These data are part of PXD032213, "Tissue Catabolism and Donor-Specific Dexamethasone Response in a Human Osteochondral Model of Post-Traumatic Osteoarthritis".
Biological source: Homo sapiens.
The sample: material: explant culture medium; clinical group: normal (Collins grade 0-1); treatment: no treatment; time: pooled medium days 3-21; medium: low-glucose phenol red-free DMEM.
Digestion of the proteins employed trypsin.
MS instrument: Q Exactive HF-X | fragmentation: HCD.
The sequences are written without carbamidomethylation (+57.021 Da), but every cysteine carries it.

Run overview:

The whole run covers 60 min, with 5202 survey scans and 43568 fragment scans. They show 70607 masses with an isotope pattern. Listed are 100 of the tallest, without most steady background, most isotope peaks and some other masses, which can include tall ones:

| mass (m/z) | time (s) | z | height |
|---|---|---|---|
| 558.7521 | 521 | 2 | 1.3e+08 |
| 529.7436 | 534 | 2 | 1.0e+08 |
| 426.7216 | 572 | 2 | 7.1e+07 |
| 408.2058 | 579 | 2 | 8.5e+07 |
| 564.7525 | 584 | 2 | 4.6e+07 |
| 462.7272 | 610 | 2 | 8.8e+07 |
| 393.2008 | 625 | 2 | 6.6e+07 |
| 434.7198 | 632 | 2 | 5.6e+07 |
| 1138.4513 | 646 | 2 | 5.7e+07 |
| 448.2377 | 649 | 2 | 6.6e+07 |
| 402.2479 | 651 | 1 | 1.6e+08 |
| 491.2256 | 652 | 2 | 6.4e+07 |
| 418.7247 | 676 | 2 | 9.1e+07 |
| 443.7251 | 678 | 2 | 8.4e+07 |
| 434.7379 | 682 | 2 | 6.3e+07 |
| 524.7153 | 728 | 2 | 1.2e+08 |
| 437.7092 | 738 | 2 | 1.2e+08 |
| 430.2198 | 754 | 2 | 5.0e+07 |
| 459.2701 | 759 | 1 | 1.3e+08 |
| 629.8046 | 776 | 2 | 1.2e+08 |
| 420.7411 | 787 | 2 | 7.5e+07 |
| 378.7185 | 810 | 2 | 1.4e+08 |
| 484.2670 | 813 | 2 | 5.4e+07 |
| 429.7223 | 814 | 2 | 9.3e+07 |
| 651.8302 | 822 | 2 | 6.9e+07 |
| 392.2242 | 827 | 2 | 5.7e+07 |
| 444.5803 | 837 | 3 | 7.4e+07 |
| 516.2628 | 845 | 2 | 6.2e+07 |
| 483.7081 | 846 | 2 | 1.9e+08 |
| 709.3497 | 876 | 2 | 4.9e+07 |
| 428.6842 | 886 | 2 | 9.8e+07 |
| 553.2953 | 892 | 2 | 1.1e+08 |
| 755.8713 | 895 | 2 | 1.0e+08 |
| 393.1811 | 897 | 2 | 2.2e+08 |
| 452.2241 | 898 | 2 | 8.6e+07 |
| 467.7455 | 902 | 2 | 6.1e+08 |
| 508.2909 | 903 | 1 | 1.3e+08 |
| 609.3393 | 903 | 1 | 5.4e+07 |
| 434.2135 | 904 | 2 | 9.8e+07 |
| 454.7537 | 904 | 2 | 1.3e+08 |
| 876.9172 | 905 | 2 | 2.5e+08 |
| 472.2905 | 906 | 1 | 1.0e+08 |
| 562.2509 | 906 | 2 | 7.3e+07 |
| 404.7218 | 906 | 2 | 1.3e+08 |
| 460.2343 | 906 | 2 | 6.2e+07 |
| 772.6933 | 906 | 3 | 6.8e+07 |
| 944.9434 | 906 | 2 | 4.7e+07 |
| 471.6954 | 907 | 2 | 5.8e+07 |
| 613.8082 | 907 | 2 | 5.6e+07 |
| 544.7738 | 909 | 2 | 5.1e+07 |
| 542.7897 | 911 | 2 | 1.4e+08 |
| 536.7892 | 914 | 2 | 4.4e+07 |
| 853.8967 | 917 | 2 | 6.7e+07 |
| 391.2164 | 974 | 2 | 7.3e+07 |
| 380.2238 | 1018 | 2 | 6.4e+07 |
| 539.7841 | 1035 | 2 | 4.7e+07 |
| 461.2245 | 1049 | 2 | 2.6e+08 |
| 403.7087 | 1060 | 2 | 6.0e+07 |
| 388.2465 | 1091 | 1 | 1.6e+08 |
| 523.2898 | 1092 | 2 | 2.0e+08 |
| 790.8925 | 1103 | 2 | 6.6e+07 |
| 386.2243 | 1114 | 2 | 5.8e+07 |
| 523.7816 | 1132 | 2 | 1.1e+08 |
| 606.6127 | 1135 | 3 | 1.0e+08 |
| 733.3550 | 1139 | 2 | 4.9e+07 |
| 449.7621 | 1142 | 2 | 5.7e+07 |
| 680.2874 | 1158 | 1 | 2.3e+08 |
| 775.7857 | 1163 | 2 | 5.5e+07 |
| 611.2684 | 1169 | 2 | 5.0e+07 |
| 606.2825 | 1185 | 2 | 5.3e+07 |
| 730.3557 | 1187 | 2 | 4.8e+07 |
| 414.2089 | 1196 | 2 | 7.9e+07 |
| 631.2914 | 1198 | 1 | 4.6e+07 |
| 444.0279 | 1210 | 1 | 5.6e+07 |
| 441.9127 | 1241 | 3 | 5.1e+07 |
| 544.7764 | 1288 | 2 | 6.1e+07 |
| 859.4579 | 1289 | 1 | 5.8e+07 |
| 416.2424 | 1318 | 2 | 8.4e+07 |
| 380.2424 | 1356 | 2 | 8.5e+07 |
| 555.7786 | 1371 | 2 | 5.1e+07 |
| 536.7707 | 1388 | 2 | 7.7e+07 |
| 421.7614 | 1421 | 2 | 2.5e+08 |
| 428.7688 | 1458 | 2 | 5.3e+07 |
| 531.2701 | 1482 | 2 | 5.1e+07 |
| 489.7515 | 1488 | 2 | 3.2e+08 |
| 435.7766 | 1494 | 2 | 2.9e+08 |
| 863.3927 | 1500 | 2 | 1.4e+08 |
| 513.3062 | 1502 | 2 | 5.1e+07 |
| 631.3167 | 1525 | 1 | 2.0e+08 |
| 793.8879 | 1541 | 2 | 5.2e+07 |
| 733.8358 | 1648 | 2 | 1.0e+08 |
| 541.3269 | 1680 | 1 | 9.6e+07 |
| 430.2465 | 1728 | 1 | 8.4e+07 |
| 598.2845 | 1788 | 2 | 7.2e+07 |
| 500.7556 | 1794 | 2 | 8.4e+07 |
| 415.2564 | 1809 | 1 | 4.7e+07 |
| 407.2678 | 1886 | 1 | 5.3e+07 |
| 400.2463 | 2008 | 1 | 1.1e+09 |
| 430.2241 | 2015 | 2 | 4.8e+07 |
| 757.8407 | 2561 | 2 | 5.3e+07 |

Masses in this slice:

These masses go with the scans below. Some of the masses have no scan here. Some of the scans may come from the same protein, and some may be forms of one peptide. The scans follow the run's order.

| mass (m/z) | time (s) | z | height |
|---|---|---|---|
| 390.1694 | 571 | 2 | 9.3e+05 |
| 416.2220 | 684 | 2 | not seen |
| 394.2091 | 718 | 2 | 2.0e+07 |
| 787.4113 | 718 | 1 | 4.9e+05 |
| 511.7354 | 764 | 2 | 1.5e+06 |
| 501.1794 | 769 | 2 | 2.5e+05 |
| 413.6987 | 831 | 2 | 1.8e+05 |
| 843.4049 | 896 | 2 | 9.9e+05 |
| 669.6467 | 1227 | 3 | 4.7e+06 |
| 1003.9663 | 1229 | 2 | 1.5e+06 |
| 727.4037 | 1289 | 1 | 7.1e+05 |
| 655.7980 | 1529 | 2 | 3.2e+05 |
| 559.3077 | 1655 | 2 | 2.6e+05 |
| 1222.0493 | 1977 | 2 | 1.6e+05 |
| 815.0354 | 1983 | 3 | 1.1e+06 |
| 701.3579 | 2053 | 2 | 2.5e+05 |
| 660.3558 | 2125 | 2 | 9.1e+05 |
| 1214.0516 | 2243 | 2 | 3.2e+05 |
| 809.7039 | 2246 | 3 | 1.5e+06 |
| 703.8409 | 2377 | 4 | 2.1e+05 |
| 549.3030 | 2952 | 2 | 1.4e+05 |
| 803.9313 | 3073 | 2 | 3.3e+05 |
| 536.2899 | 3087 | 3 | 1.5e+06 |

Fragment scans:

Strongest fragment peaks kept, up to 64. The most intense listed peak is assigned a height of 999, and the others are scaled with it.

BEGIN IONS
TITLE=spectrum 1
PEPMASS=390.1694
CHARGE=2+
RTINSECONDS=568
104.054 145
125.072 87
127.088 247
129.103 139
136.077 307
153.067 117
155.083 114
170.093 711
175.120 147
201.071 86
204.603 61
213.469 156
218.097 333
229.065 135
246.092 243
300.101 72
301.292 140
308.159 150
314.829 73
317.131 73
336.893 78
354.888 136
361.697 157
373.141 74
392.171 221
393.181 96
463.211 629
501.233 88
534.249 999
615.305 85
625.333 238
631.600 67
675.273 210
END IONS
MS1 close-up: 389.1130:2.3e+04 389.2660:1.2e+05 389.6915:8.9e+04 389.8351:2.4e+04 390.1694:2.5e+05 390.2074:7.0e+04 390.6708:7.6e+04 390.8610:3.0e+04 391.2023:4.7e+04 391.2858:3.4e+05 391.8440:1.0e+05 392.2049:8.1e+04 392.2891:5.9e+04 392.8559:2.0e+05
Possible sequences:
1. NMAAGCR [secure]
Source protein: Chondroitin sulfate proteoglycan 4 (CSPG4, Q6UVK1)
Peak assignments:
- imm. M, 104.054
- y1+, 175.120
- a2+, 218.097
- b2-NH3+, 229.065
- b2+, 246.092
- b3-NH3+, 300.101
- b3+, 317.131
- y3+, 392.171
- y3+ isotope, 393.181
- y4+, 463.211
- y5+, 534.249

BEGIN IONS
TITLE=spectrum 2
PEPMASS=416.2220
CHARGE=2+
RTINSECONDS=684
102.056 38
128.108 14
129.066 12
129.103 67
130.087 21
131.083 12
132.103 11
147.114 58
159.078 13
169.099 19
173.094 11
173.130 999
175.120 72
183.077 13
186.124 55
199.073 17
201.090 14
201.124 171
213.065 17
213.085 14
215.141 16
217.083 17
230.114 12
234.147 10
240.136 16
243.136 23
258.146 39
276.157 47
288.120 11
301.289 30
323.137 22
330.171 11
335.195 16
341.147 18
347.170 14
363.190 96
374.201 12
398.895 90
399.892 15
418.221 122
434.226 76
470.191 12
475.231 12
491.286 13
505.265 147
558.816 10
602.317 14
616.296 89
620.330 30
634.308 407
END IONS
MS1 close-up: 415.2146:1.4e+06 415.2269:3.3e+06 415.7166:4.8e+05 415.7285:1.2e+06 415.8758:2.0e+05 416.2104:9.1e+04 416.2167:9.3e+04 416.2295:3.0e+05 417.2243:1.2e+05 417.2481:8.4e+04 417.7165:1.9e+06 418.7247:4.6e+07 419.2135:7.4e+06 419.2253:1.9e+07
Possible sequences:
1. QTAPASTR [probable]
Source protein: Gelsolin (GSN, P06396)
Peak assignments:
- y1+, 175.120
- b2-NH3+, 213.085
- b2+, 230.114
- y2-H2O+, 258.146
- y2+, 276.157
- y3+, 363.190
- y4+, 434.226
- y6+, 602.317

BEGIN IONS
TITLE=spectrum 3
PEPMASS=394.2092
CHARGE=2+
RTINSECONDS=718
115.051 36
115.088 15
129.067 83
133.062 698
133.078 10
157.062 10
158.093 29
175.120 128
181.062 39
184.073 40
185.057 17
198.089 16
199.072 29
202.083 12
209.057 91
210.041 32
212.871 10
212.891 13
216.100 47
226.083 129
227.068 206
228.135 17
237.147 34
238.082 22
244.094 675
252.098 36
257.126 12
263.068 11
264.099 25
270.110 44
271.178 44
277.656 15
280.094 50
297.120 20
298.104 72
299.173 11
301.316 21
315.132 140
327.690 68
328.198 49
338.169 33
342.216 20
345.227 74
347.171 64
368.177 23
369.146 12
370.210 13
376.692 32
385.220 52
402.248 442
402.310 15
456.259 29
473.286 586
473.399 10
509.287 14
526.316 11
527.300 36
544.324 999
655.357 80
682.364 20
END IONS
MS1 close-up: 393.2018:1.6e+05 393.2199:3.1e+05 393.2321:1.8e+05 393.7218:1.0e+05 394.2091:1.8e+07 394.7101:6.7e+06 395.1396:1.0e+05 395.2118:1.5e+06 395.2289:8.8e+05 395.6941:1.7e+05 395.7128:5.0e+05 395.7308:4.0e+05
Possible sequences:
1. DQAAGGLR [secure]
Source protein: Collagen alpha-1(II) chain (COL2A1, P02458)
Peak assignments:
- internal GG, 115.051
- internal AG, 129.067
- y1-NH3+, 158.093
- y1+, 175.120
- a2+, 216.100
- b2-H2O+, 226.083
- b2-NH3+, 227.068
- internal GGL, 228.135
- y5++, 237.147
- b2+, 244.094
- internal AAGG, 257.126
- y2-NH3+, 271.178
- b3-H2O+, 297.120
- b3-NH3+, 298.104
- internal AGGL, 299.173
- b3+, 315.132
- y3-NH3+, 328.198
- y3+, 345.227
- b4-NH3+, 369.146
- y4-NH3+, 385.220
- y4+, 402.248
- y5-NH3+, 456.259
- y5+, 473.286
- y6-NH3+, 527.300
- y6+, 544.324
- y7-NH3+, 655.357

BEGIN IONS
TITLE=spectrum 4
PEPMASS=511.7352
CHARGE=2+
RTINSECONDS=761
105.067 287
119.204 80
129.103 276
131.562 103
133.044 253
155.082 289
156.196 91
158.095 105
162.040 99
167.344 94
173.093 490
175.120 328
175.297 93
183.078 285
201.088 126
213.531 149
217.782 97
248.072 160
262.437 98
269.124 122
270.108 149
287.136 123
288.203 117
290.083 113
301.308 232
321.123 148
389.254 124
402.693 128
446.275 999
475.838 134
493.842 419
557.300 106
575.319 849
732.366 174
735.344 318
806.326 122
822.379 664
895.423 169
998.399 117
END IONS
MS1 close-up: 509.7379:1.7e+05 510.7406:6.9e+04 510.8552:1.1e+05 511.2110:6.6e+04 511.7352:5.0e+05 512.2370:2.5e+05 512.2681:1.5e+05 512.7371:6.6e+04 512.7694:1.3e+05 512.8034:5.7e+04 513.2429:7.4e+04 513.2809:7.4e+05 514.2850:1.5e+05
Possible sequences:
1. EASCEGTLR [secure]
Source protein: Olfactomedin-like protein 2A (OLFML2A, Q68BL7)
Peak assignments:
- imm. C(cam), 133.044
- y1-NH3+, 158.095
- a2+, 173.093
- y1+, 175.120
- b2-H2O+, 183.078
- b2+, 201.088
- internal SC, 248.072
- b3-H2O+, 270.108
- y2+, 288.203
- internal CE, 290.083
- y3+, 389.254
- y7-H2O++, 402.693
- y4+, 446.275
- y5-H2O+, 557.300
- y5+, 575.319
- y6+, 735.344
- y7+, 822.379

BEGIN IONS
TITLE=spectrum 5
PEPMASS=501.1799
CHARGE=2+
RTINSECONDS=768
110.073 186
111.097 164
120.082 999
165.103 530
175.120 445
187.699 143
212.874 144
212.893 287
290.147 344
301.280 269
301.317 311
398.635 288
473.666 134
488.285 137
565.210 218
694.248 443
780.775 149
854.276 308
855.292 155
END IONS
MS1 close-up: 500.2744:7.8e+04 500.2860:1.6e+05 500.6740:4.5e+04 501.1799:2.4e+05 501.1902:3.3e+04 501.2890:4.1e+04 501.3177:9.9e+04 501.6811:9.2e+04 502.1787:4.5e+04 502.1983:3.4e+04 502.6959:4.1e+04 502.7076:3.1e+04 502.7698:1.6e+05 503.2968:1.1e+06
Possible sequences:
1. FCECDDR [secure]
Source protein: Integrin beta-like protein 1 (ITGBL1, O95965)
Peak assignments:
- imm. F, 120.082
- y1+, 175.120
- y2+, 290.147
- y4+, 565.210
- y5+, 694.248
- y6+, 854.276
- y6+ isotope, 855.292

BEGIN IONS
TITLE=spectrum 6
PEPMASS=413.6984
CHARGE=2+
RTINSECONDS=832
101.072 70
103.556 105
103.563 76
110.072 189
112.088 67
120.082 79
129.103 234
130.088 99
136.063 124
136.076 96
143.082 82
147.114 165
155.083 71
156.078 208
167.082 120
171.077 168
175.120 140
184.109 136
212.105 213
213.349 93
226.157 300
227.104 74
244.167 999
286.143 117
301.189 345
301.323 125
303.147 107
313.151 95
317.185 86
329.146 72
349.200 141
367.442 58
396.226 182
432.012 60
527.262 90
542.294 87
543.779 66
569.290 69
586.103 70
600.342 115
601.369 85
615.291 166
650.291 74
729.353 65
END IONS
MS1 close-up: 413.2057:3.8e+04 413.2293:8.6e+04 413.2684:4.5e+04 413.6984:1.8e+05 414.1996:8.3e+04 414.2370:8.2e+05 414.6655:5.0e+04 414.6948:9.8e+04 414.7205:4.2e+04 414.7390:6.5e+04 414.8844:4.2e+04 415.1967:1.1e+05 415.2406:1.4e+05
Possible sequences:
1. PNPNTFH [probable]
Source protein: Angiopoietin-related protein 2 (ANGPTL2, Q9UKU9)
Peak assignments:
- imm. H, 110.072
- imm. F, 120.082
- y1+, 156.078
- a2+, 184.109
- b2+, 212.105
- y2+, 303.147
- y5+, 615.291

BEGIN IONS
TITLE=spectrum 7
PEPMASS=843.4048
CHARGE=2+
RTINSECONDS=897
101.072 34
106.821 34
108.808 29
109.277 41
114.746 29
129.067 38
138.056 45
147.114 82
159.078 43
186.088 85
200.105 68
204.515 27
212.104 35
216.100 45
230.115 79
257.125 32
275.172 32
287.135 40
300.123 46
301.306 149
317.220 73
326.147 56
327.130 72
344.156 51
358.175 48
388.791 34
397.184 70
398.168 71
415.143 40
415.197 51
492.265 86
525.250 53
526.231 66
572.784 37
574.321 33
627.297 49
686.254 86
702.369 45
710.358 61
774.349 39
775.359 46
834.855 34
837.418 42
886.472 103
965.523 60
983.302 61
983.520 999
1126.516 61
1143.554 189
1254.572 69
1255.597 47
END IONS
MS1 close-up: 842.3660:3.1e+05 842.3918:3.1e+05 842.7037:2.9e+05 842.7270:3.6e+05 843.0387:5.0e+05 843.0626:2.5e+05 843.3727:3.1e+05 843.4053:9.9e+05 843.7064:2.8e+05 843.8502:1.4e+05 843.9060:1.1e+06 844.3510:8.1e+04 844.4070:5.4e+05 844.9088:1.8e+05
Possible sequences:
1. ANTGAQCPPSQQEGLK [secure]
Source protein: Collagen alpha-1(XVI) chain (COL16A1, Q07092)
Peak assignments:
- imm. Q, 101.072
- internal GA, 129.067
- y1+, 147.114
- internal TG, 159.078
- b2+, 186.088
- internal AQ, 200.105
- internal TGA-H2O, 212.104
- internal NT, 216.100
- internal TGA, 230.115
- internal QQ, 257.125
- b3+, 287.135
- y3+, 317.220
- b4-H2O+, 326.147
- b4-NH3+, 327.130
- b4+, 344.156
- internal TGAQ, 358.175
- b5-H2O+, 397.184
- b5-NH3+, 398.168
- b5+, 415.197
- y9++, 492.265
- b6-H2O+, 525.250
- b6-NH3+, 526.231
- y5+, 574.321
- y11-H2O++, 627.297
- b7-NH3+, 686.254
- y6+, 702.369
- y8+, 886.472
- y9-H2O+, 965.523
- y9+, 983.520
- y10-NH3+, 1126.516
- y10+, 1143.554
- y11-NH3+, 1254.572

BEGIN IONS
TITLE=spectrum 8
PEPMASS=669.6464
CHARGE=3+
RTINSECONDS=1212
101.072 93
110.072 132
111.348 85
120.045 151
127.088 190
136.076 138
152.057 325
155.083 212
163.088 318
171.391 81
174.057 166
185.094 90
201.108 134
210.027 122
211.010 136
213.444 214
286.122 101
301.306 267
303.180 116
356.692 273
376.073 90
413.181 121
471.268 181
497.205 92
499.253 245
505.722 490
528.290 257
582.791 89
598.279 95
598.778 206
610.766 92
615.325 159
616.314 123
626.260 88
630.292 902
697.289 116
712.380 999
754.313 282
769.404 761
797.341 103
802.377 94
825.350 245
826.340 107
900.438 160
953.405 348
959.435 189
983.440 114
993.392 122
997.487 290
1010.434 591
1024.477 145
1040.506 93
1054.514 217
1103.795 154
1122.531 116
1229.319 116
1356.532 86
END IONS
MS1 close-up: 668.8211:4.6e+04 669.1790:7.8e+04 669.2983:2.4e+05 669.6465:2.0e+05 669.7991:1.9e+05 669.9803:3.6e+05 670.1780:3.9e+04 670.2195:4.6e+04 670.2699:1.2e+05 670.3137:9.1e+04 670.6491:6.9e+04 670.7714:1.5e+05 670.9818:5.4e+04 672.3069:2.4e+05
Possible sequences:
1. (-17.03)-QGDRGEAGAQGPMGPSGPAGAR [secure]
Source protein: Collagen alpha-1(II) chain (COL2A1, P02458)
Peak assignments:
- imm. Q, 101.072
- internal GP-CO, 127.088
- internal GP, 155.083
- internal PS, 185.094
- internal GPM, 286.122
- y3+, 303.180
- y8++, 356.692
- b9++, 413.181
- y5+, 471.268
- b5+, 497.205
- y11++, 499.253
- b11++, 505.722
- y6+, 528.290
- y13-H2O++, 582.791
- b13-H2O++, 610.766
- y7+, 615.325
- b6+, 626.260
- b7+, 697.289
- y8+, 712.380
- b8+, 754.313
- y9+, 769.404
- b9+, 825.350
- b9+ isotope, 826.340
- y10+, 900.438
- b10+, 953.405
- b11-NH3+, 993.392
- y11+, 997.487
- b11+, 1010.434
- y12+, 1054.514

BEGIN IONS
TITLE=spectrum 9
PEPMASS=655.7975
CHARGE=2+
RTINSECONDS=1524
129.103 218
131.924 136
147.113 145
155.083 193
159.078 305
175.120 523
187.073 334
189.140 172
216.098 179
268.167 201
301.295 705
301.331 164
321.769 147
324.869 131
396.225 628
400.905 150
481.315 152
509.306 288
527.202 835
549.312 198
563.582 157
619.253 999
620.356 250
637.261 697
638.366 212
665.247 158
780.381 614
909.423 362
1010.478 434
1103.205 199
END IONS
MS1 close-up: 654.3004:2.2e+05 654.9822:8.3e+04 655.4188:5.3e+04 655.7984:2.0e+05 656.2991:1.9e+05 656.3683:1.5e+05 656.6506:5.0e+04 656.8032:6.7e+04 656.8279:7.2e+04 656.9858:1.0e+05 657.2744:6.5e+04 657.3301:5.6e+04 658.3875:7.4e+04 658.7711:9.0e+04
Possible sequences:
1. DANTECANFIR [secure]
Source protein: Semaphorin-3D (SEMA3D, O95025)
Peak assignments:
- a2+, 159.078
- y1+, 175.120
- b2+, 187.073
- y4+, 549.312
- y5+, 620.356
- y6+, 780.381
- y7+, 909.423
- y8+, 1010.478

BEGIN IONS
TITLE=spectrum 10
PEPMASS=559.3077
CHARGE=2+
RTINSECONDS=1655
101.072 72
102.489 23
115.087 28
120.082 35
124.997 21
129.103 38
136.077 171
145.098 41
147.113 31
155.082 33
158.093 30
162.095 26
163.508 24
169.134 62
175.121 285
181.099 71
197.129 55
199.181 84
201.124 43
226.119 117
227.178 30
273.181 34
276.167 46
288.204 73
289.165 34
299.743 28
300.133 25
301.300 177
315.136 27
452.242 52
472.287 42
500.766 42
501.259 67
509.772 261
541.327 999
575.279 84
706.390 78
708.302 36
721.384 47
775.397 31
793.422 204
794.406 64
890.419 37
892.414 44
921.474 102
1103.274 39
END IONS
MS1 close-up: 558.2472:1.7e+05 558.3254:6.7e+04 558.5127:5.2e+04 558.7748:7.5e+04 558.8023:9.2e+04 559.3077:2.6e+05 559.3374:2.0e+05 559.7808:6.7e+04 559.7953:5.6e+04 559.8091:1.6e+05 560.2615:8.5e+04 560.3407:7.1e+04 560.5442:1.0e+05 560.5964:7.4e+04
Possible sequences:
1. VPQSFSPSLR [secure]
Source protein: Integrin beta-like protein 1 (ITGBL1, O95965)
Peak assignments:
- imm. Q, 101.072
- imm. F, 120.082
- y1-NH3+, 158.093
- a2+, 169.134
- y1+, 175.121
- b2+, 197.129
- internal SL, 201.124
- internal PQ, 226.119
- y2+, 288.204
- y8-H2O++, 452.242
- y4+, 472.287
- y9-H2O++, 500.766
- y9-NH3++, 501.259
- y9++, 509.772
- y6+, 706.390
- y7+, 793.422
- y8+, 921.474

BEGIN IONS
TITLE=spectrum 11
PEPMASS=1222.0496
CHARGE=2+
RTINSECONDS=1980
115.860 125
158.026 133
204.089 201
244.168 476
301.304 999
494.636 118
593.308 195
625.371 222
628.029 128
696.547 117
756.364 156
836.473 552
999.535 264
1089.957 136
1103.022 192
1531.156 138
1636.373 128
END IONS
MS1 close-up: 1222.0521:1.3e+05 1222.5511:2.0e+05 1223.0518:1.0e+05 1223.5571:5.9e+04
Possible sequences:
1. VFCNM(+15.99)ETGETCVYPNPANVPK [uncertain]
Source protein: Collagen alpha-1(II) chain (COL2A1, P02458), if the peptide is right
Peak assignments:
- y2+, 244.168
- internal PNPANV, 593.308
- y6+, 625.371
- y8+, 836.473
- y9+, 999.535
- y19-H2O++, 1089.957

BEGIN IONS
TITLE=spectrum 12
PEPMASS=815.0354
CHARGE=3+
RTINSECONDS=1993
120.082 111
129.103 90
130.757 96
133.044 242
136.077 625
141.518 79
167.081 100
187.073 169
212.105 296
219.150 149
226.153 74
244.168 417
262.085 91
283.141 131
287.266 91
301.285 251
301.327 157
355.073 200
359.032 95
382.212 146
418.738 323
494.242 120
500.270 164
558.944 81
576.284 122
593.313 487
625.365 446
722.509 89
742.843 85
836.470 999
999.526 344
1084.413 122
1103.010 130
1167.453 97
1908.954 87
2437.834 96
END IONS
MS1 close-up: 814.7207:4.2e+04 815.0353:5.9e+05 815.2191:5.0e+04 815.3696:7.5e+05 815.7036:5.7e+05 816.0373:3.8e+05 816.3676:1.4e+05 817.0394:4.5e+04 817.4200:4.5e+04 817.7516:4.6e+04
Possible sequences:
1. VFCNM(+15.99)ETGETCVYPNPANVPK [probable]
Source protein: Collagen alpha-1(II) chain (COL2A1, P02458)
Peak assignments:
- imm. F, 120.082
- y1-H2O+, 129.103
- imm. C(cam), 133.044
- imm. Y, 136.077
- internal GE, 187.073
- internal PN, 212.105
- a2+, 219.150
- y2-H2O+, 226.153
- y2+, 244.168
- internal NM(+15.99), 262.085
- internal NPA, 283.141
- internal PANV, 382.212
- y8++, 418.738
- internal PNPAN, 494.242
- y9++, 500.270
- internal PNPANV, 593.313
- y6+, 625.365
- y8+, 836.470
- y9+, 999.526
- b9+, 1084.413
- b10-H2O+, 1167.453

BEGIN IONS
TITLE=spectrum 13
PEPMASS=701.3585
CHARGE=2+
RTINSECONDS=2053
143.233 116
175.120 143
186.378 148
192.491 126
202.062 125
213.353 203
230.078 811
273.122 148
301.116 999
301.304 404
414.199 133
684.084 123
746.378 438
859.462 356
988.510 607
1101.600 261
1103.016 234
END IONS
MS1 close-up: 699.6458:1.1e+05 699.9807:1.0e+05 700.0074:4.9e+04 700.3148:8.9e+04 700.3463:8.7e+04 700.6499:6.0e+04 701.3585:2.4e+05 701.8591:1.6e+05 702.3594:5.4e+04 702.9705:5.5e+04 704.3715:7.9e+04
Possible sequences:
1. DNALELSQLENR [secure]
Source protein: Angiopoietin-related protein 2 (ANGPTL2, Q9UKU9)
Peak assignments:
- y1+, 175.120
- b2+, 230.078
- a3+, 273.122
- b3+, 301.116
- b4+, 414.199
- y6+, 746.378
- y7+, 859.462
- y8+, 988.510
- y9+, 1101.600

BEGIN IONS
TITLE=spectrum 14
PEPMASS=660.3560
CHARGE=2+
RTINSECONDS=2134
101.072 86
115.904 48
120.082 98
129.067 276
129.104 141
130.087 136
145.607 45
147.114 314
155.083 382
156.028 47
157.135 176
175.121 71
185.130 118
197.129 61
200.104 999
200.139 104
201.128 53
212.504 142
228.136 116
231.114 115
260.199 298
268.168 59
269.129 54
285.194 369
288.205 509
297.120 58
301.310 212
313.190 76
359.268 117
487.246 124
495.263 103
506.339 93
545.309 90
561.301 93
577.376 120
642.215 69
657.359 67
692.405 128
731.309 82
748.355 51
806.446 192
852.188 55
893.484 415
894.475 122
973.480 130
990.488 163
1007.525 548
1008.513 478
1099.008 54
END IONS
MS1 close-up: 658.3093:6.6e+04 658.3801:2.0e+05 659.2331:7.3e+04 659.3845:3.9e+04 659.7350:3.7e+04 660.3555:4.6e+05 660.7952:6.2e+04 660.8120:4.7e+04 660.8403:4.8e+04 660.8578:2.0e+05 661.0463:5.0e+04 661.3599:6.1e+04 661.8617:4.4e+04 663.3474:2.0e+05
Possible sequences:
1. AGALNSNDAFVLK [secure]
Source protein: Gelsolin (GSN, P06396)
Peak assignments:
- a2+, 101.072
- imm. F, 120.082
- b2+, 129.067
- y1-H2O+, 129.104
- y1-NH3+, 130.087
- y1+, 147.114
- internal AL-CO, 157.135
- internal AL, 185.130
- b3+, 200.104
- internal LN-CO, 200.139
- internal LN, 228.136
- y2+, 260.199
- a4+, 285.194
- b4+, 313.190
- y3+, 359.268
- y9-H2O++, 495.263
- y4+, 506.339
- y5+, 577.376
- y6+, 692.405
- y7+, 806.446
- y8+, 893.484
- y8+ isotope, 894.475
- y9-NH3+, 990.488
- y9+, 1007.525
- y9+ isotope, 1008.513

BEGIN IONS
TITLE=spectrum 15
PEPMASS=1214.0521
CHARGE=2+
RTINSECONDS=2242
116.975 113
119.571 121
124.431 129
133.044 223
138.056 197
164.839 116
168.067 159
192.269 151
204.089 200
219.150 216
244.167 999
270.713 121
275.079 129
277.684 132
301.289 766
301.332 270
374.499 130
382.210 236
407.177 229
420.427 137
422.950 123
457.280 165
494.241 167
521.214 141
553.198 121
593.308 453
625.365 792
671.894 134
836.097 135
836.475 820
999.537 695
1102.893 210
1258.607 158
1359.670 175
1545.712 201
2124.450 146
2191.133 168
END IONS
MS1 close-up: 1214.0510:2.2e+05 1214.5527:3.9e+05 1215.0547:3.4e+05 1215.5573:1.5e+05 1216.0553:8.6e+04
Relative to scan 12, the neutral mass is about 15.99 Da lighter. Shared peaks include that scan's y2+, y6+, y8+ and y9+.
Possible sequences:
1. VFCNMETGETCVYPNPANVPK [secure]
Source protein: Collagen alpha-1(II) chain (COL2A1, P02458)
Peak assignments:
- imm. C(cam), 133.044
- a2+, 219.150
- y2+, 244.167
- internal CN, 275.079
- internal PANV, 382.210
- b3+, 407.177
- y4+, 457.280
- internal PNPAN, 494.241
- b4+, 521.214
- internal FCNM, 553.198
- internal PNPANV, 593.308
- y6+, 625.365
- y8+, 836.475
- y9+, 999.537
- y11+, 1258.607
- y12+, 1359.670
- y14+, 1545.712

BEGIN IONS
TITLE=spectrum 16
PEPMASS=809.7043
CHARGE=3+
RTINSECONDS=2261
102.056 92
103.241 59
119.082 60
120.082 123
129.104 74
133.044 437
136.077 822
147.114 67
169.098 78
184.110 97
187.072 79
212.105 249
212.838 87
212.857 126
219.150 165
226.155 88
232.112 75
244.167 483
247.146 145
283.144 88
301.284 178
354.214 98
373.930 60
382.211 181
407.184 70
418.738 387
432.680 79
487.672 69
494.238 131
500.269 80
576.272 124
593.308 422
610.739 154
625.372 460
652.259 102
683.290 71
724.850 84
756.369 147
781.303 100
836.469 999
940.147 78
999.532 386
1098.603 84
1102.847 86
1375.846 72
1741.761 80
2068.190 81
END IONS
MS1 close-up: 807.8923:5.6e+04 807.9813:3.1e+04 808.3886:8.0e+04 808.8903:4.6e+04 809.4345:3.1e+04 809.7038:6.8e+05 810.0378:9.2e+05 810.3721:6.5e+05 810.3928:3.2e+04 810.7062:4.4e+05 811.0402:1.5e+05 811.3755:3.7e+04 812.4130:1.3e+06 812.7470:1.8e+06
The same neutral mass as scan 15, at another charge and at about the same time. Recurring here: that scan's y2+, y6+, y8+ and y9+.
Possible sequences:
1. VFCNMETGETCVYPNPANVPK [secure]
Source protein: Collagen alpha-1(II) chain (COL2A1, P02458)
Peak assignments:
- imm. E, 102.056
- imm. F, 120.082
- y1-H2O+, 129.104
- imm. C(cam), 133.044
- imm. Y, 136.077
- y1+, 147.114
- internal PA, 169.098
- internal PN-CO, 184.110
- internal GE, 187.072
- internal PN, 212.105
- a2+, 219.150
- y2-H2O+, 226.155
- y2+, 244.167
- b2+, 247.146
- internal NPA, 283.144
- internal PANV, 382.211
- y8++, 418.738
- internal PNPAN, 494.238
- y9++, 500.269
- internal PNPANV, 593.308
- y6+, 625.372
- b5+, 652.259
- b6+, 781.303
- y8+, 836.469
- y9+, 999.532
- y10+, 1098.603

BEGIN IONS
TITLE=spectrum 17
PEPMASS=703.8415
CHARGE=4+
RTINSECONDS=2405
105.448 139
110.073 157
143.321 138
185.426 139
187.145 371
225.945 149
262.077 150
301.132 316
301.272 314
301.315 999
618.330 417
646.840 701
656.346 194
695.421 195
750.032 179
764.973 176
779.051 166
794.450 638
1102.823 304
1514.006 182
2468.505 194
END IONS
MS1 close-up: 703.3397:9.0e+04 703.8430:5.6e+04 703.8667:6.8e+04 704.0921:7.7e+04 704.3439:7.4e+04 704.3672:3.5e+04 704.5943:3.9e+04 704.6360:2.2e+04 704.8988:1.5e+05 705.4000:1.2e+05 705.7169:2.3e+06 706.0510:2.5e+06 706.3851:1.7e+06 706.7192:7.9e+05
Possible sequences: unknown

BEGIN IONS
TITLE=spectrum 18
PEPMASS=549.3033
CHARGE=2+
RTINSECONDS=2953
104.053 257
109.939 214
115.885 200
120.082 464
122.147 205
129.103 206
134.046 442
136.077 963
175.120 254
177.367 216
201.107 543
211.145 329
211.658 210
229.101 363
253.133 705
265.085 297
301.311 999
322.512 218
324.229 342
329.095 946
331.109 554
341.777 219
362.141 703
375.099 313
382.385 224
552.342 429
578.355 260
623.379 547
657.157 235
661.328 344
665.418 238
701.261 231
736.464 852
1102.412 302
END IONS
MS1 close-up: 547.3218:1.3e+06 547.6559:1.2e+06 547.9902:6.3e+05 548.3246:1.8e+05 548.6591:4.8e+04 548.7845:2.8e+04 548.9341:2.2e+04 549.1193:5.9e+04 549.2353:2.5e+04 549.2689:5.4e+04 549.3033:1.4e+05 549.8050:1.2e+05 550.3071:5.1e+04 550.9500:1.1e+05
Possible sequences:
1. LPIIDIAPMD [secure]
Source protein: Collagen alpha-1(II) chain (COL2A1, P02458)
Peak assignments:
- imm. M, 104.053
- y1+, 134.046
- b2+, 211.145
- y2+, 265.085
- b3+, 324.229
- y3+, 362.141
- b5+, 552.342
- internal PIIDIA, 623.379
- b6+, 665.418
- b7+, 736.464

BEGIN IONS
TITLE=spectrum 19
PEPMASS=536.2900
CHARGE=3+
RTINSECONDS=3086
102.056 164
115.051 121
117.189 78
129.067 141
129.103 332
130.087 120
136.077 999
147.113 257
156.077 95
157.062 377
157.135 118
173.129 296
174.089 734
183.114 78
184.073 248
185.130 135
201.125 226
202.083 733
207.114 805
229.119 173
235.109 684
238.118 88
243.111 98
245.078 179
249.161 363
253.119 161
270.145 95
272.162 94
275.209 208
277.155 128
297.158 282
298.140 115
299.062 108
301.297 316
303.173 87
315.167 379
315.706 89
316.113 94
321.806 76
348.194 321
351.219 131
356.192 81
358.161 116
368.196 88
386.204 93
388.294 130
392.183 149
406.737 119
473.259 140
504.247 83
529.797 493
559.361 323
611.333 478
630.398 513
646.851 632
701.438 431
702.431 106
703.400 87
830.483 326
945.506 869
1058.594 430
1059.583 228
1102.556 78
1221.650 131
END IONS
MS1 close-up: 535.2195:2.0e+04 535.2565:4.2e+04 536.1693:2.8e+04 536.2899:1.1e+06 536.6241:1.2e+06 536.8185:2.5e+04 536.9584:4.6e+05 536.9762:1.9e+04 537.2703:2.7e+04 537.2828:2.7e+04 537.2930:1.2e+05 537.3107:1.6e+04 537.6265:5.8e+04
Possible sequences:
1. NSIAYLDEAAGNLKK [secure]
Source protein: Collagen alpha-1(II) chain (COL2A1, P02458)
Peak assignments:
- imm. E, 102.056
- internal AG, 129.067
- y1-H2O+, 129.103
- y1-NH3+, 130.087
- imm. Y, 136.077
- y1+, 147.113
- internal IA-CO, 157.135
- internal SI-CO, 173.129
- a2+, 174.089
- internal SI-H2O, 183.114
- b2-H2O+, 184.073
- internal IA, 185.130
- internal SI, 201.125
- b2+, 202.083
- internal AY-CO, 207.114
- internal LD, 229.119
- internal AY, 235.109
- internal AGN, 243.111
- internal DE, 245.078
- internal YL-CO, 249.161
- internal SIA, 272.162
- y2+, 275.209
- internal YL, 277.155
- b3-H2O+, 297.158
- b3-NH3+, 298.140
- b3+, 315.167
- y6++, 315.706
- internal DEA, 316.113
- internal IAY, 348.194
- y7++, 351.219
- internal AGNL, 356.192
- internal LDE, 358.161
- b4-H2O+, 368.196
- b4+, 386.204
- y3+, 388.294
- internal YLD, 392.183
- y8-H2O++, 406.737
- y9++, 473.259
- y10++, 529.797
- y5+, 559.361
- y11++, 611.333
- y6+, 630.398
- y12++, 646.851
- y7+, 701.438
- y7+ isotope, 702.431
- y13++, 703.400
- y8+, 830.483
- y9+, 945.506
- y10+, 1058.594
- y10+ isotope, 1059.583
- y11+, 1221.650

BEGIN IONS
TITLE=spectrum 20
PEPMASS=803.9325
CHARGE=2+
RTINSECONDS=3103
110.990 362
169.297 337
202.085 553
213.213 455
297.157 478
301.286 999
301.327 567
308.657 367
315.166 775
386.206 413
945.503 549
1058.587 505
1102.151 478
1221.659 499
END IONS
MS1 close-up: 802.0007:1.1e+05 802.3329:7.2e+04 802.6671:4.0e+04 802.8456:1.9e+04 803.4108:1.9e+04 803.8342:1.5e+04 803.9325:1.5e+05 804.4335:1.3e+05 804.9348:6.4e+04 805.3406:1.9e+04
The same neutral mass as scan 19, in a different charge state and at about the same time. Recurring here: scan 19's b2+, b3+, b4+, y9+, y10+ and y11+.
Possible sequences:
1. NSIAYLDEAAGNLKK [probable]
Source protein: Collagen alpha-1(II) chain (COL2A1, P02458)
Peak assignments:
- b2+, 202.085
- b3-H2O+, 297.157
- b3+, 315.166
- b4+, 386.206
- y9+, 945.503
- y10+, 1058.587
- y11+, 1221.659

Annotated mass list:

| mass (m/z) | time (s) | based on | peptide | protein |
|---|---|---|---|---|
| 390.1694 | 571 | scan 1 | NMAAGCR | CSPG4 |
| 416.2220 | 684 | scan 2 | QTAPASTR | GSN |
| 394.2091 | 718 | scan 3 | DQAAGGLR | COL2A1 |
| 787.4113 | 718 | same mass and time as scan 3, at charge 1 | DQAAGGLR | COL2A1 |
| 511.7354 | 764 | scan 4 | EASCEGTLR | OLFML2A |
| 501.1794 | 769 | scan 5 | FCECDDR | ITGBL1 |
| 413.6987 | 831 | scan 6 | PNPNTFH | ANGPTL2 |
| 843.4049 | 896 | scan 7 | ANTGAQCPPSQQEGLK | COL16A1 |
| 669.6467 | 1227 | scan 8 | (-17.03)-QGDRGEAGAQGPMGPSGPAGAR | COL2A1 |
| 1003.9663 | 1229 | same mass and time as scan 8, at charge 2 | (-17.03)-QGDRGEAGAQGPMGPSGPAGAR | COL2A1 |
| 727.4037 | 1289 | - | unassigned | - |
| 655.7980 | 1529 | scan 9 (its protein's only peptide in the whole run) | DANTECANFIR | SEMA3D (rests on one peptide) |
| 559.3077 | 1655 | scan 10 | VPQSFSPSLR | ITGBL1 |
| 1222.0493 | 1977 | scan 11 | VFCNM(+15.99)ETGETCVYPNPANVPK (uncertain) | COL2A1, if the peptide is right |
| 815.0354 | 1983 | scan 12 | VFCNM(+15.99)ETGETCVYPNPANVPK | COL2A1 |
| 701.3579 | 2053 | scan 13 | DNALELSQLENR | ANGPTL2 |
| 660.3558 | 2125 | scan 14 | AGALNSNDAFVLK | GSN |
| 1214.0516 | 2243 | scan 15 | VFCNMETGETCVYPNPANVPK | COL2A1 |
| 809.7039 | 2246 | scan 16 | VFCNMETGETCVYPNPANVPK | COL2A1 |
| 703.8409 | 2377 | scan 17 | unassigned | - |
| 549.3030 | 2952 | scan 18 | LPIIDIAPMD | COL2A1 |
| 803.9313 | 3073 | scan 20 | NSIAYLDEAAGNLKK | COL2A1 |
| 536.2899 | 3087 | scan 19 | NSIAYLDEAAGNLKK | COL2A1 |

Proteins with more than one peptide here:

- Scans 2 and 14: 2 peptides of Gelsolin (GSN, P06396). These scans cover residues 557-564 and 585-597 of its 782 residues.
- Scans 3, 8, 12, 15, 16, 18, 19 and 20: 5 peptides of Collagen alpha-1(II) chain (COL2A1, P02458). These scans cover residues 1085-1106, 1242-1249, 1313-1333, 1395-1409 and 1460-1469 of its 1487 residues. Scan 11 may belong here too.
- Scans 5 and 10: 2 peptides of Integrin beta-like protein 1 (ITGBL1, O95965). These scans cover residues 24-33 and 177-183 of its 494 residues.
- Scans 6 and 13: 2 peptides of Angiopoietin-related protein 2 (ANGPTL2, Q9UKU9). These scans cover residues 150-161 and 487-493 of its 493 residues.